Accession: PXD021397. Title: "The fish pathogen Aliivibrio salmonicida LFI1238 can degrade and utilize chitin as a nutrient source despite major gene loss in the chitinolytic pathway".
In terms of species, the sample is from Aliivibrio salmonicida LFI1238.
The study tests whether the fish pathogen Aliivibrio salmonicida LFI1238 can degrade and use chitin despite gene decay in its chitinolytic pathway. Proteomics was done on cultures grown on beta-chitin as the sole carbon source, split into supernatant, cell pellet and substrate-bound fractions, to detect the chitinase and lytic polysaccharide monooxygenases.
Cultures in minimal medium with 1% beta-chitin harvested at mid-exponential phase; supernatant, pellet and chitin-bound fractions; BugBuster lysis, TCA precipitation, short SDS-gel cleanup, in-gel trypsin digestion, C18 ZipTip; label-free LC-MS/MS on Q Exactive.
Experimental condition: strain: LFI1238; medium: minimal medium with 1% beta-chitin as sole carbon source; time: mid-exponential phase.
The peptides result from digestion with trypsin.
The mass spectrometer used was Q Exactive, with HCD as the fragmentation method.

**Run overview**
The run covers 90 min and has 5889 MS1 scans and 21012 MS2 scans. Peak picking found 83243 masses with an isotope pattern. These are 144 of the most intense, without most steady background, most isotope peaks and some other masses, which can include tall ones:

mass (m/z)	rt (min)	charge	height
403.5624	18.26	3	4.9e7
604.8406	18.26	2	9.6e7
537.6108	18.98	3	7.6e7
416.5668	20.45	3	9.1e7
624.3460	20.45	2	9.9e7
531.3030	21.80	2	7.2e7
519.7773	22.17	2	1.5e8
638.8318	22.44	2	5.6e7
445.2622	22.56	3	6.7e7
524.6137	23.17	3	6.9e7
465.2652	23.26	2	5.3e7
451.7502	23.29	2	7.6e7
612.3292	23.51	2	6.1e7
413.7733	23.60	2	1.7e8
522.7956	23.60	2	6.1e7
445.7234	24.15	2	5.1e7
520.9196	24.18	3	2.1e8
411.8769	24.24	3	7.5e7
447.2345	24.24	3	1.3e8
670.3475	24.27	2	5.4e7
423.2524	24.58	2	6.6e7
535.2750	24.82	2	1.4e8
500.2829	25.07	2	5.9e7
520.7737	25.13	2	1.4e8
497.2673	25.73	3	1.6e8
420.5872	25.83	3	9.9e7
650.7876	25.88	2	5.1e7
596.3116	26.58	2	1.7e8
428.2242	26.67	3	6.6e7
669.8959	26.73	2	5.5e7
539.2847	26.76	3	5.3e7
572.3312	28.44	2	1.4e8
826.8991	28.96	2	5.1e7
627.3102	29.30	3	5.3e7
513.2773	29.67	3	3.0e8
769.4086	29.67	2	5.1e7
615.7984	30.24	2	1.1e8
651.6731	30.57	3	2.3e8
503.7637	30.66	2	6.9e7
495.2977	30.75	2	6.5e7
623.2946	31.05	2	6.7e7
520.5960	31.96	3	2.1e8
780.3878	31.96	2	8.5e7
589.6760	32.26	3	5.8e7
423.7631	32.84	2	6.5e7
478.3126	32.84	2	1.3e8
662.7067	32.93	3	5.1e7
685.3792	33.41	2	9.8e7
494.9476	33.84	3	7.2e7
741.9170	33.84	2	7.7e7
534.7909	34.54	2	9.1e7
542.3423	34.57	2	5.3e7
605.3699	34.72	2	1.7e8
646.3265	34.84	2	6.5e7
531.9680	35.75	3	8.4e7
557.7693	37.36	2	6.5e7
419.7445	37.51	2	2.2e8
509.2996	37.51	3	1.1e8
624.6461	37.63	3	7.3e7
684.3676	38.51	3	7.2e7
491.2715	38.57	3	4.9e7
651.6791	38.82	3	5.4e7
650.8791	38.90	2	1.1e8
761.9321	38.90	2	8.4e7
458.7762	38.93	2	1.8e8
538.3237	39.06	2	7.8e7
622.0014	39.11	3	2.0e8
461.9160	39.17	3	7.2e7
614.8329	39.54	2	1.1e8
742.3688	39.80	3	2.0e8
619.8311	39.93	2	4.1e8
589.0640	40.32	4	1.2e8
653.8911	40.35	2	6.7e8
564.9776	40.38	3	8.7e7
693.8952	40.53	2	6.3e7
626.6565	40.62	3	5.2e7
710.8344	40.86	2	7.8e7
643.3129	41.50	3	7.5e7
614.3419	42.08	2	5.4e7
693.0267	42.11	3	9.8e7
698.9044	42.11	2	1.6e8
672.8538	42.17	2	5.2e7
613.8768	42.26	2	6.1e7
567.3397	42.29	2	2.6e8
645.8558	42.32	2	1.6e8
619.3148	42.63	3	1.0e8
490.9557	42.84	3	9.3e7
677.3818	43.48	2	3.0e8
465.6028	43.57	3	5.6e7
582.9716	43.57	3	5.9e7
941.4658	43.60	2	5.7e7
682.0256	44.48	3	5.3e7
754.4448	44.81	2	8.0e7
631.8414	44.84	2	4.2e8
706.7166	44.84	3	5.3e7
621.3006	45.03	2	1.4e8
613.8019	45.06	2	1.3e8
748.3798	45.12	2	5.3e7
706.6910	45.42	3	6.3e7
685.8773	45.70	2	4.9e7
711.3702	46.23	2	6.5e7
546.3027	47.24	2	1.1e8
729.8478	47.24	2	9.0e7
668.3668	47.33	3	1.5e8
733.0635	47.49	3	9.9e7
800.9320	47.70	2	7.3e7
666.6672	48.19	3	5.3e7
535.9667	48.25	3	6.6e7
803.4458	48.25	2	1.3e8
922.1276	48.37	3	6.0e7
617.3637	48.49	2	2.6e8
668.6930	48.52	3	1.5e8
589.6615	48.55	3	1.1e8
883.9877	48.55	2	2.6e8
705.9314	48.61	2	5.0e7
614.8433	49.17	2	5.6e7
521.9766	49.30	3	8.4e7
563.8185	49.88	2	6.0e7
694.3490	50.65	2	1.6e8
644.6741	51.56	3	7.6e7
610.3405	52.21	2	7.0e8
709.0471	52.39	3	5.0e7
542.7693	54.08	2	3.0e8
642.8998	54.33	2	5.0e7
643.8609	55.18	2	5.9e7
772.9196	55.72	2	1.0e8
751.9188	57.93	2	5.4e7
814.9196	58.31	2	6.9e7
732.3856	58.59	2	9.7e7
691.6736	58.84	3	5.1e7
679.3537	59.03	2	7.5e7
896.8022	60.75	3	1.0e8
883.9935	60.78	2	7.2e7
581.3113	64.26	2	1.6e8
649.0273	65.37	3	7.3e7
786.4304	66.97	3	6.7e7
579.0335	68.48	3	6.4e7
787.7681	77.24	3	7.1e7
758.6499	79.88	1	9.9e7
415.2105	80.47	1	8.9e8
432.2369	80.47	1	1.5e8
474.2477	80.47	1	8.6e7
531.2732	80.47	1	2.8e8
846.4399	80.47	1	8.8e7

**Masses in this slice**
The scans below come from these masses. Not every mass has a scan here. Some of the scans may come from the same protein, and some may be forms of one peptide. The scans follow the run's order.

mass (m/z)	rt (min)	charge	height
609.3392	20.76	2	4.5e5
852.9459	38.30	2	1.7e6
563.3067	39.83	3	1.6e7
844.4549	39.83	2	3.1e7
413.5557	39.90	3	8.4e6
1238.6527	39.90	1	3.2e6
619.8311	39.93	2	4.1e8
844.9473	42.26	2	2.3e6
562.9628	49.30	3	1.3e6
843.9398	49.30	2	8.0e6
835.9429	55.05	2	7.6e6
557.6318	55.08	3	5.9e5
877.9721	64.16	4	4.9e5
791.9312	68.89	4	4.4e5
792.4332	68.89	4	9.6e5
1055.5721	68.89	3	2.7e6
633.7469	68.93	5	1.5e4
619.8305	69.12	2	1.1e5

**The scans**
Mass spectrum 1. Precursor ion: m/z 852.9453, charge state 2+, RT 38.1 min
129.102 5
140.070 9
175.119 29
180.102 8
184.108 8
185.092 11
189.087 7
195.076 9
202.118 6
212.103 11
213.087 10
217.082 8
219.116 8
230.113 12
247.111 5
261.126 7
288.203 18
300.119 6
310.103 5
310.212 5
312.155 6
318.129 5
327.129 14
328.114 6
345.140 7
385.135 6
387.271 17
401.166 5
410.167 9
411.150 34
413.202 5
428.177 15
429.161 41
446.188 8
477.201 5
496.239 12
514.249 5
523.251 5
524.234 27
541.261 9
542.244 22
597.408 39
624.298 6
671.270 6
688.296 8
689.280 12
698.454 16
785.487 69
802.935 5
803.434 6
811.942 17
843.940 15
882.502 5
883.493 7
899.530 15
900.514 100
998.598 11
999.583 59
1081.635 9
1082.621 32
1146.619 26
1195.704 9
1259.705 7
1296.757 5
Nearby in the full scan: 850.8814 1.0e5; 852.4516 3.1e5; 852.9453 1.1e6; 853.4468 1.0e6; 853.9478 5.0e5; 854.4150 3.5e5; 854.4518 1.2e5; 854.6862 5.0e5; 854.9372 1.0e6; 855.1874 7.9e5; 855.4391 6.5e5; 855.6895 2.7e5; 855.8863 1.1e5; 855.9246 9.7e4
Ions assigned: 175.119: y1 | 189.087: ST internal | 202.118: a2 | 212.103: b2-H2O | 213.087: b2-NH3 | 217.082: TD internal | 219.116: M(ox)V-CO internal | 230.113: b2 | 247.111: M(ox)V internal | 261.126: LM(ox) internal | 288.203: y2 | 300.119: TDT-H2O internal | 310.212: PIV internal | 318.129: TDT internal | 327.129: b3-H2O | 328.114: b3-NH3 | 345.140: b3 | 387.271: y3 | 401.166: N(deam)STP internal | 428.177: b4-H2O | 429.161: b4-NH3 | 446.188: b4 | 477.201: DTLM(ox) internal | 541.261: b5-H2O | 542.244: b5-NH3 | 597.408: y5 | 688.296: b6-H2O | 689.280: b6-NH3 | 698.454: y6 | 785.487: y7 | 843.940: parent-H2O++ | 882.502: y8-H2O | 883.493: y8-NH3 | 900.514: y8 | 999.583: y9 | 1082.621: y10-CH4SO | 1146.619: y10 | 1195.704: y11-CH4SO | 1259.705: y11 | 1296.757: y12-CH4SO
Leading candidate: QTDTLM(ox)VN(deam)STPIVIR 99%

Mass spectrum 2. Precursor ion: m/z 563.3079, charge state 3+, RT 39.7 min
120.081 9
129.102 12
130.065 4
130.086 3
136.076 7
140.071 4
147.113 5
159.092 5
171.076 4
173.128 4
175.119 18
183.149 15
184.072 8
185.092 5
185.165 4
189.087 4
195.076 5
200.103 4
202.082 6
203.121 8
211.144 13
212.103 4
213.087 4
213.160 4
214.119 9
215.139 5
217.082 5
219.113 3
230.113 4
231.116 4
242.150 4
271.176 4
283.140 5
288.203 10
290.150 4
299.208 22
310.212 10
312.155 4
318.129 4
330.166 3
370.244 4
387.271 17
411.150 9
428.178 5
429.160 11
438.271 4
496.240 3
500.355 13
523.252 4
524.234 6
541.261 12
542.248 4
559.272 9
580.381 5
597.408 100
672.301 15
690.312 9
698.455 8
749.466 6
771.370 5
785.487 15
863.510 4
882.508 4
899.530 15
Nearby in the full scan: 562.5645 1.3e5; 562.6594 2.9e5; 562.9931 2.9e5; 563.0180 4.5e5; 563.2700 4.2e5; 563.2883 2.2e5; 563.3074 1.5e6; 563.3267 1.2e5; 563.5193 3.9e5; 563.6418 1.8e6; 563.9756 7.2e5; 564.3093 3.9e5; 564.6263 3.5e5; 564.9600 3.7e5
Compared with scan 1, the neutral mass is about 16.97 Da lighter. Shared peaks include that scan's b2, y1, y2, y3, y5, y6 and y7.
Ions assigned: 171.076: ST-H2O internal | 175.119: y1 | 183.149: PI-CO internal | 184.072: NS-H2O internal | 185.165: IV-CO internal | 189.087: ST internal | 202.082: NS internal | 203.121: MV-CO internal | 211.144: PI internal | 212.103: b2-H2O | 213.087: b2-NH3 | 213.160: IV internal | 214.119: VN internal | 215.139: TL internal | 217.082: TD internal | 230.113: b2 | 231.116: MV internal | 271.176: y2-NH3 | 288.203: y2 | 299.208: y5++ | 310.212: PIV internal | 312.155: DTL-H2O internal | 318.129: TDT internal | 330.166: DTL internal | 370.244: y3-NH3 | 387.271: y3 | 428.178: b4-H2O | 429.160: b4-NH3 | 500.355: y4 | 541.261: b5-H2O | 542.248: b5-NH3 | 559.272: b5 | 580.381: y5-NH3 | 597.408: y5 | 672.301: b6-H2O | 690.312: b6 | 698.455: y6 | 771.370: b7-H2O | 785.487: y7 | 882.508: y8-NH3 | 899.530: y8
Leading candidate: QTDTLMVNSTPIVIR 99%

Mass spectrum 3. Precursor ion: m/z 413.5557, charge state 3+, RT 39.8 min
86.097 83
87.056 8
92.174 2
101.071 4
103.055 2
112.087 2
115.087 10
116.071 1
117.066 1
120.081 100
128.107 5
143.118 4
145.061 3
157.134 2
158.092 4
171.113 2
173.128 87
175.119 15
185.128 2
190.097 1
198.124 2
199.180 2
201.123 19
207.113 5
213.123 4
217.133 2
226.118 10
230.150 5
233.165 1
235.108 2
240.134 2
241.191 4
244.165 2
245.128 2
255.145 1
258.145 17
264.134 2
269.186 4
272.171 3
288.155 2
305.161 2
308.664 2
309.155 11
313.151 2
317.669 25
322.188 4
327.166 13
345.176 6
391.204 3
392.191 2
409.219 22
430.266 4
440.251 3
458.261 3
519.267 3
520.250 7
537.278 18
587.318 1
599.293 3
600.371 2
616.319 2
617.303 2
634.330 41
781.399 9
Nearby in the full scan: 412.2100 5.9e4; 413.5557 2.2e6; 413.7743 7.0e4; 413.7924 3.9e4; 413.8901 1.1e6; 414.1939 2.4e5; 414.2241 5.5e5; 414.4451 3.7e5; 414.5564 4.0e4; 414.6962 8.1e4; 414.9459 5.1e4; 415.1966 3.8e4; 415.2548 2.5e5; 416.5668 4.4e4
Ions assigned: 86.097: imm L/I | 101.071: imm Q | 112.087: imm R-NH3 | 117.066: SG-CO internal | 120.081: imm F | 143.118: GI-CO internal | 145.061: SG internal | 158.092: y1-NH3 | 171.113: GI internal | 173.128: a2 | 175.119: y1 | 198.124: PQ-CO internal | 201.123: b2 | 207.113: SF-CO internal | 217.133: FP-CO internal | 226.118: PQ internal | 235.108: SF internal | 240.134: LSG-H2O internal | 245.128: FP internal | 258.145: LSG internal | 288.155: b3 | 305.161: y2-NH3 | 308.664: y5-H2O++ | 309.155: y5-NH3++ | 313.151: PQS internal | 317.669: y5++ | 322.188: y2 | 327.166: b4-H2O | 345.176: b4 | 391.204: y6++ | 392.191: y3-NH3 | 409.219: y3 | 430.266: a5 | 440.251: b5-H2O | 458.261: b5 | 519.267: y4-H2O | 520.250: y4-NH3 | 537.278: y4 | 587.318: b6-H2O | 616.319: y5-H2O | 617.303: y5-NH3 | 634.330: y5 | 781.399: y6
Leading candidate: SLSGIFPQSFR 99%

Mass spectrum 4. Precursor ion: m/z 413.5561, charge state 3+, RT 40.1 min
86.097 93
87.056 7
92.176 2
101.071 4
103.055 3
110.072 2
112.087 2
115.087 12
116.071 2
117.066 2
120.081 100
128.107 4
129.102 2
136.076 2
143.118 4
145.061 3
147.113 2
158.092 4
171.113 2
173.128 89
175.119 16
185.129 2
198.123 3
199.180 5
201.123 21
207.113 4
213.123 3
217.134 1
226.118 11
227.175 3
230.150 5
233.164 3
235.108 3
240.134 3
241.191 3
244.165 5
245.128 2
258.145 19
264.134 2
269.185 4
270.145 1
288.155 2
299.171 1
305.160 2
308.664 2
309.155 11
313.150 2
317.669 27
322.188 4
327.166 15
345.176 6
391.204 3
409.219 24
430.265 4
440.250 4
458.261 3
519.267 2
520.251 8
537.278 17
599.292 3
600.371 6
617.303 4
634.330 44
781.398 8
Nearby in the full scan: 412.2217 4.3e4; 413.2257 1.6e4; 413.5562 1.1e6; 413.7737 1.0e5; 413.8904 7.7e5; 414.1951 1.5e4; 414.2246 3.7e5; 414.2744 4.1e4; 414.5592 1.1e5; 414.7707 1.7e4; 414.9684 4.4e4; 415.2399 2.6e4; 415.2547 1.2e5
The same precursor as scan 3 and at about the same time. Recurring here: that scan's y1, y2, y3, y4, y5, y5++, y6 and y6++.
Ions assigned: 86.097: imm L/I | 101.071: imm Q | 112.087: imm R-NH3 | 117.066: SG-CO internal | 120.081: imm F | 143.118: GI-CO internal | 145.061: SG internal | 158.092: y1-NH3 | 171.113: GI internal | 173.128: a2 | 175.119: y1 | 198.123: PQ-CO internal | 201.123: b2 | 207.113: SF-CO internal | 217.134: FP-CO internal | 226.118: PQ internal | 235.108: SF internal | 240.134: LSG-H2O internal | 245.128: FP internal | 258.145: LSG internal | 270.145: b3-H2O | 288.155: b3 | 305.160: y2-NH3 | 308.664: y5-H2O++ | 309.155: y5-NH3++ | 313.150: PQS internal | 317.669: y5++ | 322.188: y2 | 327.166: b4-H2O | 345.176: b4 | 391.204: y6++ | 409.219: y3 | 430.265: a5 | 440.250: b5-H2O | 458.261: b5 | 519.267: y4-H2O | 520.251: y4-NH3 | 537.278: y4 | 617.303: y5-NH3 | 634.330: y5 | 781.398: y6
Leading candidate: SLSGIFPQSFR 99%

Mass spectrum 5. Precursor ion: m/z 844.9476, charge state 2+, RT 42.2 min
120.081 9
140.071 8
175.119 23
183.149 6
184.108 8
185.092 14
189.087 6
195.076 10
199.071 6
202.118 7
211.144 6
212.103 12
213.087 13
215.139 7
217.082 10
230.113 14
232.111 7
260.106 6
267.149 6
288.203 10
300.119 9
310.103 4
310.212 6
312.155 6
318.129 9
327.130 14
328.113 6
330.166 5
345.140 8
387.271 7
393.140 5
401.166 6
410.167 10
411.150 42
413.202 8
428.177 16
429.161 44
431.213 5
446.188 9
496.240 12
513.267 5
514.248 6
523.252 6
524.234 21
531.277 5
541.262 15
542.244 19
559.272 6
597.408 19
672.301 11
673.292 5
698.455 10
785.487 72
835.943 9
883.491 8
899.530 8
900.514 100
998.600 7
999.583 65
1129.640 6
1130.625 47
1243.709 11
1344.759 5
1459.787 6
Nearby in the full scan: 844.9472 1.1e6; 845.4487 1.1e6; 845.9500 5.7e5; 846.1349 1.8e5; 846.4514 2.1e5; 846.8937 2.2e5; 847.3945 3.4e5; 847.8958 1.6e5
Compared with scan 2, the neutral mass is about 0.98 Da heavier. Recurring here: that scan's b2, b5, y1, y2, y3, y5, y6 and y7. Moved by the same mass: that scan's y8 to 900.514.
Ions assigned: 175.119: y1 | 183.149: PI-CO internal | 189.087: ST internal | 199.071: TD-H2O internal | 202.118: a2 | 211.144: PI internal | 212.103: b2-H2O | 213.087: b2-NH3 | 215.139: TL internal | 217.082: TD internal | 230.113: b2 | 288.203: y2 | 300.119: TDT-H2O internal | 310.212: PIV internal | 312.155: DTL-H2O internal | 318.129: TDT internal | 327.130: b3-H2O | 328.113: b3-NH3 | 330.166: DTL internal | 345.140: b3 | 387.271: y3 | 401.166: N(deam)STP internal | 428.177: b4-H2O | 429.161: b4-NH3 | 431.213: TDTL internal | 446.188: b4 | 531.277: a5 | 541.262: b5-H2O | 542.244: b5-NH3 | 559.272: b5 | 597.408: y5 | 672.301: b6-H2O | 673.292: b6-NH3 | 698.455: y6 | 785.487: y7 | 835.943: parent-H2O++ | 883.491: y8-NH3 | 900.514: y8 | 999.583: y9 | 1130.625: y10 | 1243.709: y11 | 1344.759: y12 | 1459.787: y13
Leading candidate: QTDTLMVN(deam)STPIVIR 99%

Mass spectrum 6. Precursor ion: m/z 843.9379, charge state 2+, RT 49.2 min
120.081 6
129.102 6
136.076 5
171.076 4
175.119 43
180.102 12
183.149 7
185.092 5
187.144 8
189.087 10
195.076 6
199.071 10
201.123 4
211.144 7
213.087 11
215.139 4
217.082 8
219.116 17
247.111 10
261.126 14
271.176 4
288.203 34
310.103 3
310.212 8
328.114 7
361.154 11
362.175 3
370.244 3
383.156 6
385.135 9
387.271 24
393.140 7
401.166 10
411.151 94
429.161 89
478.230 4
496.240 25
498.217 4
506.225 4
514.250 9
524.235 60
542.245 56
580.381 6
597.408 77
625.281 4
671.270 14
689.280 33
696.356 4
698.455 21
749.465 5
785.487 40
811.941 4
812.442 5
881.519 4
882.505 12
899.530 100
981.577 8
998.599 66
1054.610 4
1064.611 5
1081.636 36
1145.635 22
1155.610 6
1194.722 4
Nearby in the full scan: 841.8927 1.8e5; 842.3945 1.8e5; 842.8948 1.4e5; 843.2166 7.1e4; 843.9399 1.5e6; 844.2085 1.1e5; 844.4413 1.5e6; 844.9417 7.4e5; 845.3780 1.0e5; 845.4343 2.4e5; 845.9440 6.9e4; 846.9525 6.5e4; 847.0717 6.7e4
Against scan 2, the neutral mass is about 1.04 Da lighter. Shared peaks include that scan's y1, y2, y3, y5, y6, y7 and y8. Moved by the same mass: that scan's b6 to 689.280.
Ions assigned: 171.076: ST-H2O internal | 175.119: y1 | 183.149: PI-CO internal | 185.092: a2 | 187.144: TL-CO internal | 189.087: ST internal | 195.076: b2-H2O | 199.071: TD-H2O internal | 211.144: PI internal | 213.087: b2 | 215.139: TL internal | 217.082: TD internal | 219.116: M(ox)V-CO internal | 247.111: M(ox)V internal | 261.126: LM(ox) internal | 271.176: y2-NH3 | 288.203: y2 | 310.103: b3-H2O | 310.212: PIV internal | 328.114: b3 | 361.154: M(ox)VN internal | 362.175: TLM(ox) internal | 370.244: y3-NH3 | 387.271: y3 | 401.166: a4 | 411.151: b4-H2O | 429.161: b4 | 514.250: a5 | 524.235: b5-H2O | 542.245: b5 | 580.381: y5-NH3 | 597.408: y5 | 625.281: b6-CH4SO | 671.270: b6-H2O | 689.280: b6 | 698.455: y6 | 785.487: y7 | 811.941: parent-CH4SO++ | 812.442: parent-CH4SO++ 13C | 881.519: y8-H2O | 882.505: y8-NH3 | 899.530: y8 | 981.577: y9-NH3 | 998.599: y9 | 1081.636: y10-CH4SO | 1145.635: y10 | 1194.722: y11-CH4SO
Leading candidate: (pyro)-QTDTLM(ox)VNSTPIVIR 99%

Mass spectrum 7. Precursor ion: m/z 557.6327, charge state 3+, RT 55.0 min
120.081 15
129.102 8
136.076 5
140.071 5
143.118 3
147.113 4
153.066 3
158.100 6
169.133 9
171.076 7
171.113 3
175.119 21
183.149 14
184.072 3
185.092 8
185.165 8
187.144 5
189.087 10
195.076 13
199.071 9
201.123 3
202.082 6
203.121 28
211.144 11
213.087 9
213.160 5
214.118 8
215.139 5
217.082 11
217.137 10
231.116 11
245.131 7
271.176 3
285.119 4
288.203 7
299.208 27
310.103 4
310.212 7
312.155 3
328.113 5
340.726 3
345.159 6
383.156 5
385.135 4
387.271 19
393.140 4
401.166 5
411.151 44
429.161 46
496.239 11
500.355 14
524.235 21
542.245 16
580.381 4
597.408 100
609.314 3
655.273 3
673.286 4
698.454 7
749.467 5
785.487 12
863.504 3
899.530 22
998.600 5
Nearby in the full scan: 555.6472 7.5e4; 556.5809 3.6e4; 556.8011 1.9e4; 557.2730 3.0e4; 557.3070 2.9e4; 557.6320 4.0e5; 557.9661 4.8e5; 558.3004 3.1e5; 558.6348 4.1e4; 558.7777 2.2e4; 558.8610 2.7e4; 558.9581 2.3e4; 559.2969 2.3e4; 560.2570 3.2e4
Against scan 6, this peptide measures about 15.98 Da lighter. The peaks in common include that scan's y1, y2, y3, y5, y6, y7, y8 and y9. Shifted by that mass: that scan's b6 to 673.286.
Ions assigned: 171.076: ST-H2O internal | 175.119: y1 | 183.149: PI-CO internal | 184.072: NS-H2O internal | 185.092: a2 | 185.165: IV-CO internal | 187.144: TL-CO internal | 189.087: ST internal | 195.076: b2-H2O | 199.071: TD-H2O internal | 202.082: NS internal | 203.121: MV-CO internal | 211.144: PI internal | 213.087: b2 | 213.160: IV internal | 214.118: VN internal | 215.139: TL internal | 217.082: TD internal | 217.137: LM-CO internal | 231.116: MV internal | 245.131: LM internal | 271.176: y2-NH3 | 288.203: y2 | 299.208: y5++ | 310.103: b3-H2O | 310.212: PIV internal | 328.113: b3 | 340.726: y6-H2O++ | 345.159: MVN internal | 387.271: y3 | 401.166: a4 | 411.151: b4-H2O | 429.161: b4 | 500.355: y4 | 524.235: b5-H2O | 542.245: b5 | 580.381: y5-NH3 | 597.408: y5 | 655.273: b6-H2O | 673.286: b6 | 698.454: y6 | 785.487: y7 | 899.530: y8 | 998.600: y9
Leading candidate: (pyro)-QTDTLMVNSTPIVIR 99%

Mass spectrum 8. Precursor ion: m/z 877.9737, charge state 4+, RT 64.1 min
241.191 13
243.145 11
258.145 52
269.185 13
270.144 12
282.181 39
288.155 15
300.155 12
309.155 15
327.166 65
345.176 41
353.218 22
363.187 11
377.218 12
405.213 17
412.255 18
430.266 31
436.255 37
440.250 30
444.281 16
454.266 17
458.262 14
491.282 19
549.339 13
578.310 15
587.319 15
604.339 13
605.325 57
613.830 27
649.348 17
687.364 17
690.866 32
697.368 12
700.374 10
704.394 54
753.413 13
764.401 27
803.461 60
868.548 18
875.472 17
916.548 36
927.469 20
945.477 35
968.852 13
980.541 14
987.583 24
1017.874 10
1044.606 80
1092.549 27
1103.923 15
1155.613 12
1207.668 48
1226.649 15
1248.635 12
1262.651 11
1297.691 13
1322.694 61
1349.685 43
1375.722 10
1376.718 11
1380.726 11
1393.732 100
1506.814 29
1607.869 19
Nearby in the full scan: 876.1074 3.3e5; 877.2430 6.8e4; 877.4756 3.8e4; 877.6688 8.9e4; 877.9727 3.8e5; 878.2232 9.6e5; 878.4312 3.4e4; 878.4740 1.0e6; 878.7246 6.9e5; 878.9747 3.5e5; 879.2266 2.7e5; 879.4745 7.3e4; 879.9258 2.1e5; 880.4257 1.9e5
Against scan 4, the neutral mass is about 2270.22 Da heavier. The peaks in common include that scan's b3, b4 and b5.
Ions assigned: 243.145: NK internal | 258.145: KE internal | 270.144: b3-H2O | 282.181: PIA internal | 288.155: b3 | 300.155: IAD internal | 327.166: b4-H2O | 345.176: b4 | 353.218: PIAA internal | 363.187: y3 | 405.213: SGIF internal | 430.266: a5 | 440.250: b5-H2O | 454.266: PIAAT internal | 458.262: b5 | 491.282: y4 | 587.319: b6-H2O | 604.339: y11++ | 605.325: b6 | 687.364: y6-NH3 | 697.368: y13++ | 704.394: y6 | 803.461: y7 | 875.472: y17++ | 916.548: y8 | 968.852: y27+++ | 980.541: y19++ | 987.583: y9 | 1017.874: y28+++ | 1044.606: y10 | 1207.668: y11 | 1322.694: y12 | 1375.722: y13-H2O | 1376.718: y13-H2O 13C | 1393.732: y13 | 1506.814: y14 | 1607.869: y15
Leading candidate: SLSGIFPQSFRDLTPIAATIADYGAIVVNKESK 99%

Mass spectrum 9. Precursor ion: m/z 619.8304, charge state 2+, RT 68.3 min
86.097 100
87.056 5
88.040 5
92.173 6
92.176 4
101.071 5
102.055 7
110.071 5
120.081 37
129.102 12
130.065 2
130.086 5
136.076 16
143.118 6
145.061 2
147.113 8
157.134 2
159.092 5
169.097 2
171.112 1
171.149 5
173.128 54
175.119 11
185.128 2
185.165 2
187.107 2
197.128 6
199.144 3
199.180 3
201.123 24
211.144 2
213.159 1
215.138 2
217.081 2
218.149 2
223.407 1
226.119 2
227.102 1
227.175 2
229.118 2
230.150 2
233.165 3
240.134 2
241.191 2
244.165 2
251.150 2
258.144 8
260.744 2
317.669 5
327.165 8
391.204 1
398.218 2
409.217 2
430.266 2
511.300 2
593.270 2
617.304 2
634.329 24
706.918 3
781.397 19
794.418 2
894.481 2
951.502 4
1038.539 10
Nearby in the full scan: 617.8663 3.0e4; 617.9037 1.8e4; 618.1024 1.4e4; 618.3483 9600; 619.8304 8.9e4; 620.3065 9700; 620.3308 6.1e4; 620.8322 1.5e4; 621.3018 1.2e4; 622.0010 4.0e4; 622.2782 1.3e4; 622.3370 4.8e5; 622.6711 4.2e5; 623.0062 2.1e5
The same neutral mass as scan 4, at another charge, but 28 min later. Recurring here: scan 4's b2, y1, y3, y5, y5++, y6 and y6++.
Ions assigned: 86.097: imm L/I | 101.071: imm Q | 120.081: imm F | 143.118: GI-CO internal | 145.061: SG internal | 171.112: GI internal | 173.128: a2 | 175.119: y1 | 201.123: b2 | 226.119: PQ internal | 240.134: LSG-H2O internal | 258.144: LSG internal | 317.669: y5++ | 327.165: b4-H2O | 391.204: y6++ | 409.217: y3 | 617.304: y5-NH3 | 634.329: y5 | 781.397: y6 | 894.481: y7 | 951.502: y8 | 1038.539: y9
Leading candidate: SLSGIFPQSFR 99%

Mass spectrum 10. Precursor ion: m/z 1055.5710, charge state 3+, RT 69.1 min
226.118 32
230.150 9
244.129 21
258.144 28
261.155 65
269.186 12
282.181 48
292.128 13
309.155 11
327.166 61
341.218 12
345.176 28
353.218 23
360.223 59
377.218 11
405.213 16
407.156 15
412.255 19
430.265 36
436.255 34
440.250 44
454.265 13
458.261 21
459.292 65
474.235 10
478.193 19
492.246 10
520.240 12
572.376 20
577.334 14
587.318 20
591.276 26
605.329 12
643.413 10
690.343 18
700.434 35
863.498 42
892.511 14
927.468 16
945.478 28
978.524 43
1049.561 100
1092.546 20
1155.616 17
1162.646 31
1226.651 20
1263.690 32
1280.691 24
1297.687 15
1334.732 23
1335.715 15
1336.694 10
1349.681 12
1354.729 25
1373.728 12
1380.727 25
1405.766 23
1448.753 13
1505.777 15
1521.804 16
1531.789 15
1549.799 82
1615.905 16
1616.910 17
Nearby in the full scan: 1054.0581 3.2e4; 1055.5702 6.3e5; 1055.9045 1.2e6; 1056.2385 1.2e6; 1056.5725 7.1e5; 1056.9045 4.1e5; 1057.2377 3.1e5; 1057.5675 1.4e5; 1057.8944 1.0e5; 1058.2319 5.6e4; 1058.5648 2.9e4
Relative to scan 8, the neutral mass is about 344.17 Da lighter. The peaks in common include that scan's b4, b5 and b6. Shifted by that mass: that scan's y6 to 360.223 (y3 here), y7 to 459.292 (y4 here), y8 to 572.376 (y5 here), y9 to 643.413 (y6 here), y10 to 700.434 (y7 here).
Ions assigned: 226.118: PQ internal | 230.150: y4++ | 244.129: y2-NH3 | 258.144: LSG internal | 261.155: y2 | 282.181: PIA internal | 292.128: YGA internal | 327.166: b4-H2O | 341.218: GAIV internal | 345.176: b4 | 353.218: PIAA internal | 360.223: y3 | 405.213: SGIF internal | 407.156: ADYG internal | 430.265: a5 | 440.250: b5-H2O | 454.265: PIAAT internal | 458.261: b5 | 459.292: y4 | 572.376: y5 | 577.334: a6 | 587.318: b6-H2O | 605.329: b6 | 643.413: y6 | 700.434: y7 | 863.498: y8 | 978.524: y9 | 1049.561: y10 | 1162.646: y11 | 1263.690: y12 | 1280.691: y24++ | 1334.732: y13 | 1405.766: y14 | 1448.753: b13 | 1521.804: a14 | 1531.789: b14-H2O | 1549.799: b14 | 1615.905: y16 | 1616.910: y16 13C
Leading candidate: SLSGIFPQSFRDLTPIAATIADYGAIVVNK 98%

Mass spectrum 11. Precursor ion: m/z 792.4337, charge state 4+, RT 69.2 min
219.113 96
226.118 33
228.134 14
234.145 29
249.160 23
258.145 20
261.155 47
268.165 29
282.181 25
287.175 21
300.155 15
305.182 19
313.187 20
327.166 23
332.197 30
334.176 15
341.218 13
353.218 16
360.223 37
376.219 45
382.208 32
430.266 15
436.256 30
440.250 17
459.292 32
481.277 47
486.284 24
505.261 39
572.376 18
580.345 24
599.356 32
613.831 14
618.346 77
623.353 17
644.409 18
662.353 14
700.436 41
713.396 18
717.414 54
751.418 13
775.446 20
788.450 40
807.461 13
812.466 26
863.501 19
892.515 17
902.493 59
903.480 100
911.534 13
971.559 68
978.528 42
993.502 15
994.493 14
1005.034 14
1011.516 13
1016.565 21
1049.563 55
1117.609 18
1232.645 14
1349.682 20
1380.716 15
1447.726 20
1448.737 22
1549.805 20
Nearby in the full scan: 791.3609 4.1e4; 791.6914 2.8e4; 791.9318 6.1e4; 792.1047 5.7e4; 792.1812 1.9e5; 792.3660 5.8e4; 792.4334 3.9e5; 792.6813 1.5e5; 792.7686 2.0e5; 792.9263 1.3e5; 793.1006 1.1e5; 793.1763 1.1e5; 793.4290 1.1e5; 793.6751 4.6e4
Ions assigned: 258.145: LSG internal | 261.155: y2 | 282.181: PIA internal | 300.155: IAD internal | 313.187: VVN internal | 327.166: b4-H2O | 341.218: GAIV internal | 353.218: PIAA internal | 360.223: y3 | 440.250: b5-H2O | 459.292: y4 | 572.376: y5 | 700.436: y7 | 751.418: y15-NH3++ | 863.501: y8 | 978.528: y9 | 1049.563: y10 | 1549.805: b14
Leading candidate: SLSGIFPQSFRDLTPIAATIADYGAIVVNK selected as M+2 90%

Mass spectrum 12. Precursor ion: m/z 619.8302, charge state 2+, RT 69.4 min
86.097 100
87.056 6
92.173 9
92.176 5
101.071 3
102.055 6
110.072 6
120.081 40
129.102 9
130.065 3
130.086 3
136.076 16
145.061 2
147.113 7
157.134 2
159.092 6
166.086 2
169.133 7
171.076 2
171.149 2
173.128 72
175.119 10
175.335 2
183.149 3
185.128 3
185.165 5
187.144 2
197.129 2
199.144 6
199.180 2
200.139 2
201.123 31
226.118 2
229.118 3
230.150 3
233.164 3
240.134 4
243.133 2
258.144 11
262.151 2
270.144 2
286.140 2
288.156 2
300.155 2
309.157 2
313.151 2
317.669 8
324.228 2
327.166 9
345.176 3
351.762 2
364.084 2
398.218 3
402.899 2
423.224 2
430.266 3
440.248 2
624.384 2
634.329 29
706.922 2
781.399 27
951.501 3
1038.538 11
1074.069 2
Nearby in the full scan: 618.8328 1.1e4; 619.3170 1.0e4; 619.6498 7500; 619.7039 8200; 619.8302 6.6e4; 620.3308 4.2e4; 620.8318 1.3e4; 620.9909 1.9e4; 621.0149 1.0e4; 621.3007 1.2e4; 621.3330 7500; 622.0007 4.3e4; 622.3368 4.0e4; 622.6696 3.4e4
The same precursor as scan 9. The peaks in common include scan 9's b2, y1, y5, y5++, y6, y8 and y9.
Ions assigned: 86.097: imm L/I | 101.071: imm Q | 120.081: imm F | 145.061: SG internal | 173.128: a2 | 175.119: y1 | 201.123: b2 | 226.118: PQ internal | 240.134: LSG-H2O internal | 258.144: LSG internal | 270.144: b3-H2O | 288.156: b3 | 309.157: y5-NH3++ | 313.151: PQS internal | 317.669: y5++ | 327.166: b4-H2O | 345.176: b4 | 440.248: b5-H2O | 634.329: y5 | 781.399: y6 | 951.501: y8 | 1038.538: y9
Leading candidate: SLSGIFPQSFR 99%

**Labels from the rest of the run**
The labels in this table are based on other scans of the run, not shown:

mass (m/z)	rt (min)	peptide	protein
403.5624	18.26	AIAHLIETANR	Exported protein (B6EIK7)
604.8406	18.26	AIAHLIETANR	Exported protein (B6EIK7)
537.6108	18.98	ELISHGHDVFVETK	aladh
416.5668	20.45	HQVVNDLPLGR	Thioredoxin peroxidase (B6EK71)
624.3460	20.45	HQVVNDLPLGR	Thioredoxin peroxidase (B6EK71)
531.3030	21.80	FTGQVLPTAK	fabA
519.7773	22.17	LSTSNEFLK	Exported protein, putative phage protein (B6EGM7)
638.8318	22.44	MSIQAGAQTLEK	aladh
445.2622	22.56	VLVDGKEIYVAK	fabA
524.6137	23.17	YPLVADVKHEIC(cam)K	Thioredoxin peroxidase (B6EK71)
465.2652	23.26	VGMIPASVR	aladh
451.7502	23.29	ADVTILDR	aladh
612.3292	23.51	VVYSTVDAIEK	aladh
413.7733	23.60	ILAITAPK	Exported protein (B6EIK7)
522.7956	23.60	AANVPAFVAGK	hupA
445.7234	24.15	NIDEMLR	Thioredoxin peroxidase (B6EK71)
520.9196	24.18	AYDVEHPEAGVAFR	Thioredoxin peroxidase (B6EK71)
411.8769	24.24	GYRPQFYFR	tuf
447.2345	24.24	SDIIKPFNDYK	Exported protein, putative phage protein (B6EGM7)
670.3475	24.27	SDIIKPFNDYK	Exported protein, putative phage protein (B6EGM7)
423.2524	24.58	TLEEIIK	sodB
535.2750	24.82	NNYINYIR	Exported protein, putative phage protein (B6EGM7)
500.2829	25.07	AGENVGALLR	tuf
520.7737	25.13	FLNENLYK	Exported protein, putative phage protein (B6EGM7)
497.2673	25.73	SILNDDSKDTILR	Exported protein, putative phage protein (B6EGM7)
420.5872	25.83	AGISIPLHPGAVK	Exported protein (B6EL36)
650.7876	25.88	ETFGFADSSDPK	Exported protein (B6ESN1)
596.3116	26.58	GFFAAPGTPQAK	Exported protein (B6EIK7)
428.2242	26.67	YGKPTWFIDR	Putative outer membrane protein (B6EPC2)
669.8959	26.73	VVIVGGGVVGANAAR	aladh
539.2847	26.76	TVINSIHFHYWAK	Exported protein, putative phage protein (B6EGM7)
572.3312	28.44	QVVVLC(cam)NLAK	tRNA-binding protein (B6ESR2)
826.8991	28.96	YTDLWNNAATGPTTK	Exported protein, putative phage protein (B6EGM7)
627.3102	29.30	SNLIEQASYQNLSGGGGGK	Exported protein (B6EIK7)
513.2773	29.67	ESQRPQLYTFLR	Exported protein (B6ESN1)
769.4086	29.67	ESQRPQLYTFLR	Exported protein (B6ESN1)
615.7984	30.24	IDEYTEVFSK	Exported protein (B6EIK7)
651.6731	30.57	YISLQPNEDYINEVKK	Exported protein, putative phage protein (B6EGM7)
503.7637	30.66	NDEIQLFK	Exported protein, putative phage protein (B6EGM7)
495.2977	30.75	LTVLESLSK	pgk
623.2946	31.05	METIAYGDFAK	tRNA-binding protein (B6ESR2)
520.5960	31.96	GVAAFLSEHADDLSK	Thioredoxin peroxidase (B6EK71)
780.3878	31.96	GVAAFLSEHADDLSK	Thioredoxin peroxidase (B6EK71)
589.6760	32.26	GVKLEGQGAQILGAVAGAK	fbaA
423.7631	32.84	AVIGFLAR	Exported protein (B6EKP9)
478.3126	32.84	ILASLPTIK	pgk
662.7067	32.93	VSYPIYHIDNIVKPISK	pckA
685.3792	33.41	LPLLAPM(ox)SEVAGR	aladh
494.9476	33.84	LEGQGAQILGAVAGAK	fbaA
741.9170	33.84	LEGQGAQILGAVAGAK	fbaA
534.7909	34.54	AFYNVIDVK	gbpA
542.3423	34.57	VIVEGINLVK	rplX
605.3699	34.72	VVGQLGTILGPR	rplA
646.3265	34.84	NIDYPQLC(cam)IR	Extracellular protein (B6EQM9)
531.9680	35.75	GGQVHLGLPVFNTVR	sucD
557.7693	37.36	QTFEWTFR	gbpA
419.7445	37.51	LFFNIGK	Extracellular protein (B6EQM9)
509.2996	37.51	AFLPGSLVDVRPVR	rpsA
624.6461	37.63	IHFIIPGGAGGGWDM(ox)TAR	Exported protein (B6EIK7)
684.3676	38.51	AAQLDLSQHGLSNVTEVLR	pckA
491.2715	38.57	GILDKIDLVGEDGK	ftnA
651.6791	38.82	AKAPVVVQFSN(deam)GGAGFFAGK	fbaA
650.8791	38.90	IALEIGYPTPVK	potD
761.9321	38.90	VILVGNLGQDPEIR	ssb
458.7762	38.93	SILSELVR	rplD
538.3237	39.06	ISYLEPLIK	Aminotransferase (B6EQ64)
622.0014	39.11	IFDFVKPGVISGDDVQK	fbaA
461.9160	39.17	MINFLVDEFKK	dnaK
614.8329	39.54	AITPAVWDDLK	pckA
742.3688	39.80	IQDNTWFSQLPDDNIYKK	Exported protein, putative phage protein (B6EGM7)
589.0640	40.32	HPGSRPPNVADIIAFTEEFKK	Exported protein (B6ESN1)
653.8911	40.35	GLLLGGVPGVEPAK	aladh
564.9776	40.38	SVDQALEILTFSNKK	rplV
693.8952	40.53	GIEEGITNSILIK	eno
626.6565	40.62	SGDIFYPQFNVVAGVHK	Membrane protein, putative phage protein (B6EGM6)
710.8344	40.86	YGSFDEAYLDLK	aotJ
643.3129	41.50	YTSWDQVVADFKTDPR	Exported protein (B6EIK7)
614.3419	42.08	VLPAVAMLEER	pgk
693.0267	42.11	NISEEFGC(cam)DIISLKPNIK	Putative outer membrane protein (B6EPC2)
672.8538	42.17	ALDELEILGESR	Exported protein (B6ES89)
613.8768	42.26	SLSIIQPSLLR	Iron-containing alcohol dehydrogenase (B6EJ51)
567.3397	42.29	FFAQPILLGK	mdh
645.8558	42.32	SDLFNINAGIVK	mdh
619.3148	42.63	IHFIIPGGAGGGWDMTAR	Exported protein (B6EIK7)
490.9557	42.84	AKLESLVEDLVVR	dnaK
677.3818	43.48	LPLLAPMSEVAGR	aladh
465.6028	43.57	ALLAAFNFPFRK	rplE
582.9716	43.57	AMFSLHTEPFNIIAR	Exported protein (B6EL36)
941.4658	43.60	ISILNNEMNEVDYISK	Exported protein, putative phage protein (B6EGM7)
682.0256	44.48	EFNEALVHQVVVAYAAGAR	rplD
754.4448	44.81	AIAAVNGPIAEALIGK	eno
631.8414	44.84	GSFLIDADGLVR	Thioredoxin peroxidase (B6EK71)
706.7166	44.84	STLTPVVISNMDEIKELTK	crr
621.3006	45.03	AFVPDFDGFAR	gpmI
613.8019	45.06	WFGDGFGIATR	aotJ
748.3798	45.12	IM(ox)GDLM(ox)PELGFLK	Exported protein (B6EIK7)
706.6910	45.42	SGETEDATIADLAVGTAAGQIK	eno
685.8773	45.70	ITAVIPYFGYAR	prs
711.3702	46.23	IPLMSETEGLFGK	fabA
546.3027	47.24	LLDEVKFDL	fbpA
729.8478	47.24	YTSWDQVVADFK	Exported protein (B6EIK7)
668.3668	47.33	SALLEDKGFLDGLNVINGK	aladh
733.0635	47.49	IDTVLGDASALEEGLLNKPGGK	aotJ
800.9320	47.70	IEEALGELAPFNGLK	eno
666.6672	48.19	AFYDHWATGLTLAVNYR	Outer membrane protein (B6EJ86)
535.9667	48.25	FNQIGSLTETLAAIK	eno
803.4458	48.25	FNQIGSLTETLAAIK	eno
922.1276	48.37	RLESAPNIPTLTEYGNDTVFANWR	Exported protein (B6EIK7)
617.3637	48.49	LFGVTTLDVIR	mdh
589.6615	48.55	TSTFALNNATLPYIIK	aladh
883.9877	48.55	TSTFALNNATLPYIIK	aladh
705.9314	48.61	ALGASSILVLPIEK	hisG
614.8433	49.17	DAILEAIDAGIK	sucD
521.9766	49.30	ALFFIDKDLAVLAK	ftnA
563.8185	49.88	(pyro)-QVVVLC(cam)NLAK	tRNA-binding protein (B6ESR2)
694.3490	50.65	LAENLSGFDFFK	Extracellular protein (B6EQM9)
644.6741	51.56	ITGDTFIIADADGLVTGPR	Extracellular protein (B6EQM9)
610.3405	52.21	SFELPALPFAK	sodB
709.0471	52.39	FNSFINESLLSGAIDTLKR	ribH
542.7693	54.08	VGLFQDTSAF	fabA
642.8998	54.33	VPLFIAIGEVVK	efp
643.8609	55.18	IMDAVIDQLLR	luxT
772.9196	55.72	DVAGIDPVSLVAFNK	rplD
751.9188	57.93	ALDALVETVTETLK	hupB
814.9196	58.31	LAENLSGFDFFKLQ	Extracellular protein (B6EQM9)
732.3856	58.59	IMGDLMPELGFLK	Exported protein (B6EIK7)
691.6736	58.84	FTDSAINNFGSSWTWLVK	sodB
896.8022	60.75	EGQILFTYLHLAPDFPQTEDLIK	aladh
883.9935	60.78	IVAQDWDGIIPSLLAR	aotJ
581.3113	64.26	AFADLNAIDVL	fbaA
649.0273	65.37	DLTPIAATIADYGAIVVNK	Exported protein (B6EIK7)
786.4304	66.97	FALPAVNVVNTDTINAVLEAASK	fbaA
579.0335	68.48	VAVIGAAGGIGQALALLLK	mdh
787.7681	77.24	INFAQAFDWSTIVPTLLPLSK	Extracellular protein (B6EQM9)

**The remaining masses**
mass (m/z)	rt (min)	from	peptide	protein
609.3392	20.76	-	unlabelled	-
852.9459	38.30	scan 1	QTDTLM(ox)VN(deam)STPIVIR	Exported protein (B6EIK7)
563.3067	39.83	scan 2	QTDTLMVNSTPIVIR	Exported protein (B6EIK7)
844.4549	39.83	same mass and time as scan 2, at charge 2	QTDTLMVNSTPIVIR	Exported protein (B6EIK7)
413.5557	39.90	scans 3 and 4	SLSGIFPQSFR	Exported protein (B6EIK7)
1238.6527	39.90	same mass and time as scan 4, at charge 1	SLSGIFPQSFR	Exported protein (B6EIK7)
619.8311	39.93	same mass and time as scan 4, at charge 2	SLSGIFPQSFR	Exported protein (B6EIK7)
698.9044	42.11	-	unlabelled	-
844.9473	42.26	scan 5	QTDTLMVN(deam)STPIVIR	Exported protein (B6EIK7)
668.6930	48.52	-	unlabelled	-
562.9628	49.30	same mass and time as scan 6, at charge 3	(pyro)-QTDTLM(ox)VNSTPIVIR	Exported protein (B6EIK7)
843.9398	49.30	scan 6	(pyro)-QTDTLM(ox)VNSTPIVIR	Exported protein (B6EIK7)
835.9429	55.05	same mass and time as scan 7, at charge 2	(pyro)-QTDTLMVNSTPIVIR	Exported protein (B6EIK7)
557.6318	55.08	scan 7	(pyro)-QTDTLMVNSTPIVIR	Exported protein (B6EIK7)
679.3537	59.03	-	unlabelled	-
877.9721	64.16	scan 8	SLSGIFPQSFRDLTPIAATIADYGAIVVNKESK	Exported protein (B6EIK7)
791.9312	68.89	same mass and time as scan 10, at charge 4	SLSGIFPQSFRDLTPIAATIADYGAIVVNK	Exported protein (B6EIK7)
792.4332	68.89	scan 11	SLSGIFPQSFRDLTPIAATIADYGAIVVNK selected as M+2	Exported protein (B6EIK7)
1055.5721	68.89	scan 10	SLSGIFPQSFRDLTPIAATIADYGAIVVNK	Exported protein (B6EIK7)
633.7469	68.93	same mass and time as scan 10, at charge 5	SLSGIFPQSFRDLTPIAATIADYGAIVVNK	Exported protein (B6EIK7)
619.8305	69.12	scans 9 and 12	SLSGIFPQSFR	Exported protein (B6EIK7)
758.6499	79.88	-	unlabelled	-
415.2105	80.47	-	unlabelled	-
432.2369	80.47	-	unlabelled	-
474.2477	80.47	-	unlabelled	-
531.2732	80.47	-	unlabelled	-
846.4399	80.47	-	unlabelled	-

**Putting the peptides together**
- Scans 1, 2, 3, 4, 5, 6, 7, 8, 9, 10, 11 and 12: 4 peptides of Exported protein (VSAL_I2192, B6EIK7). These scans cover residues 91-138 of its 328 residues.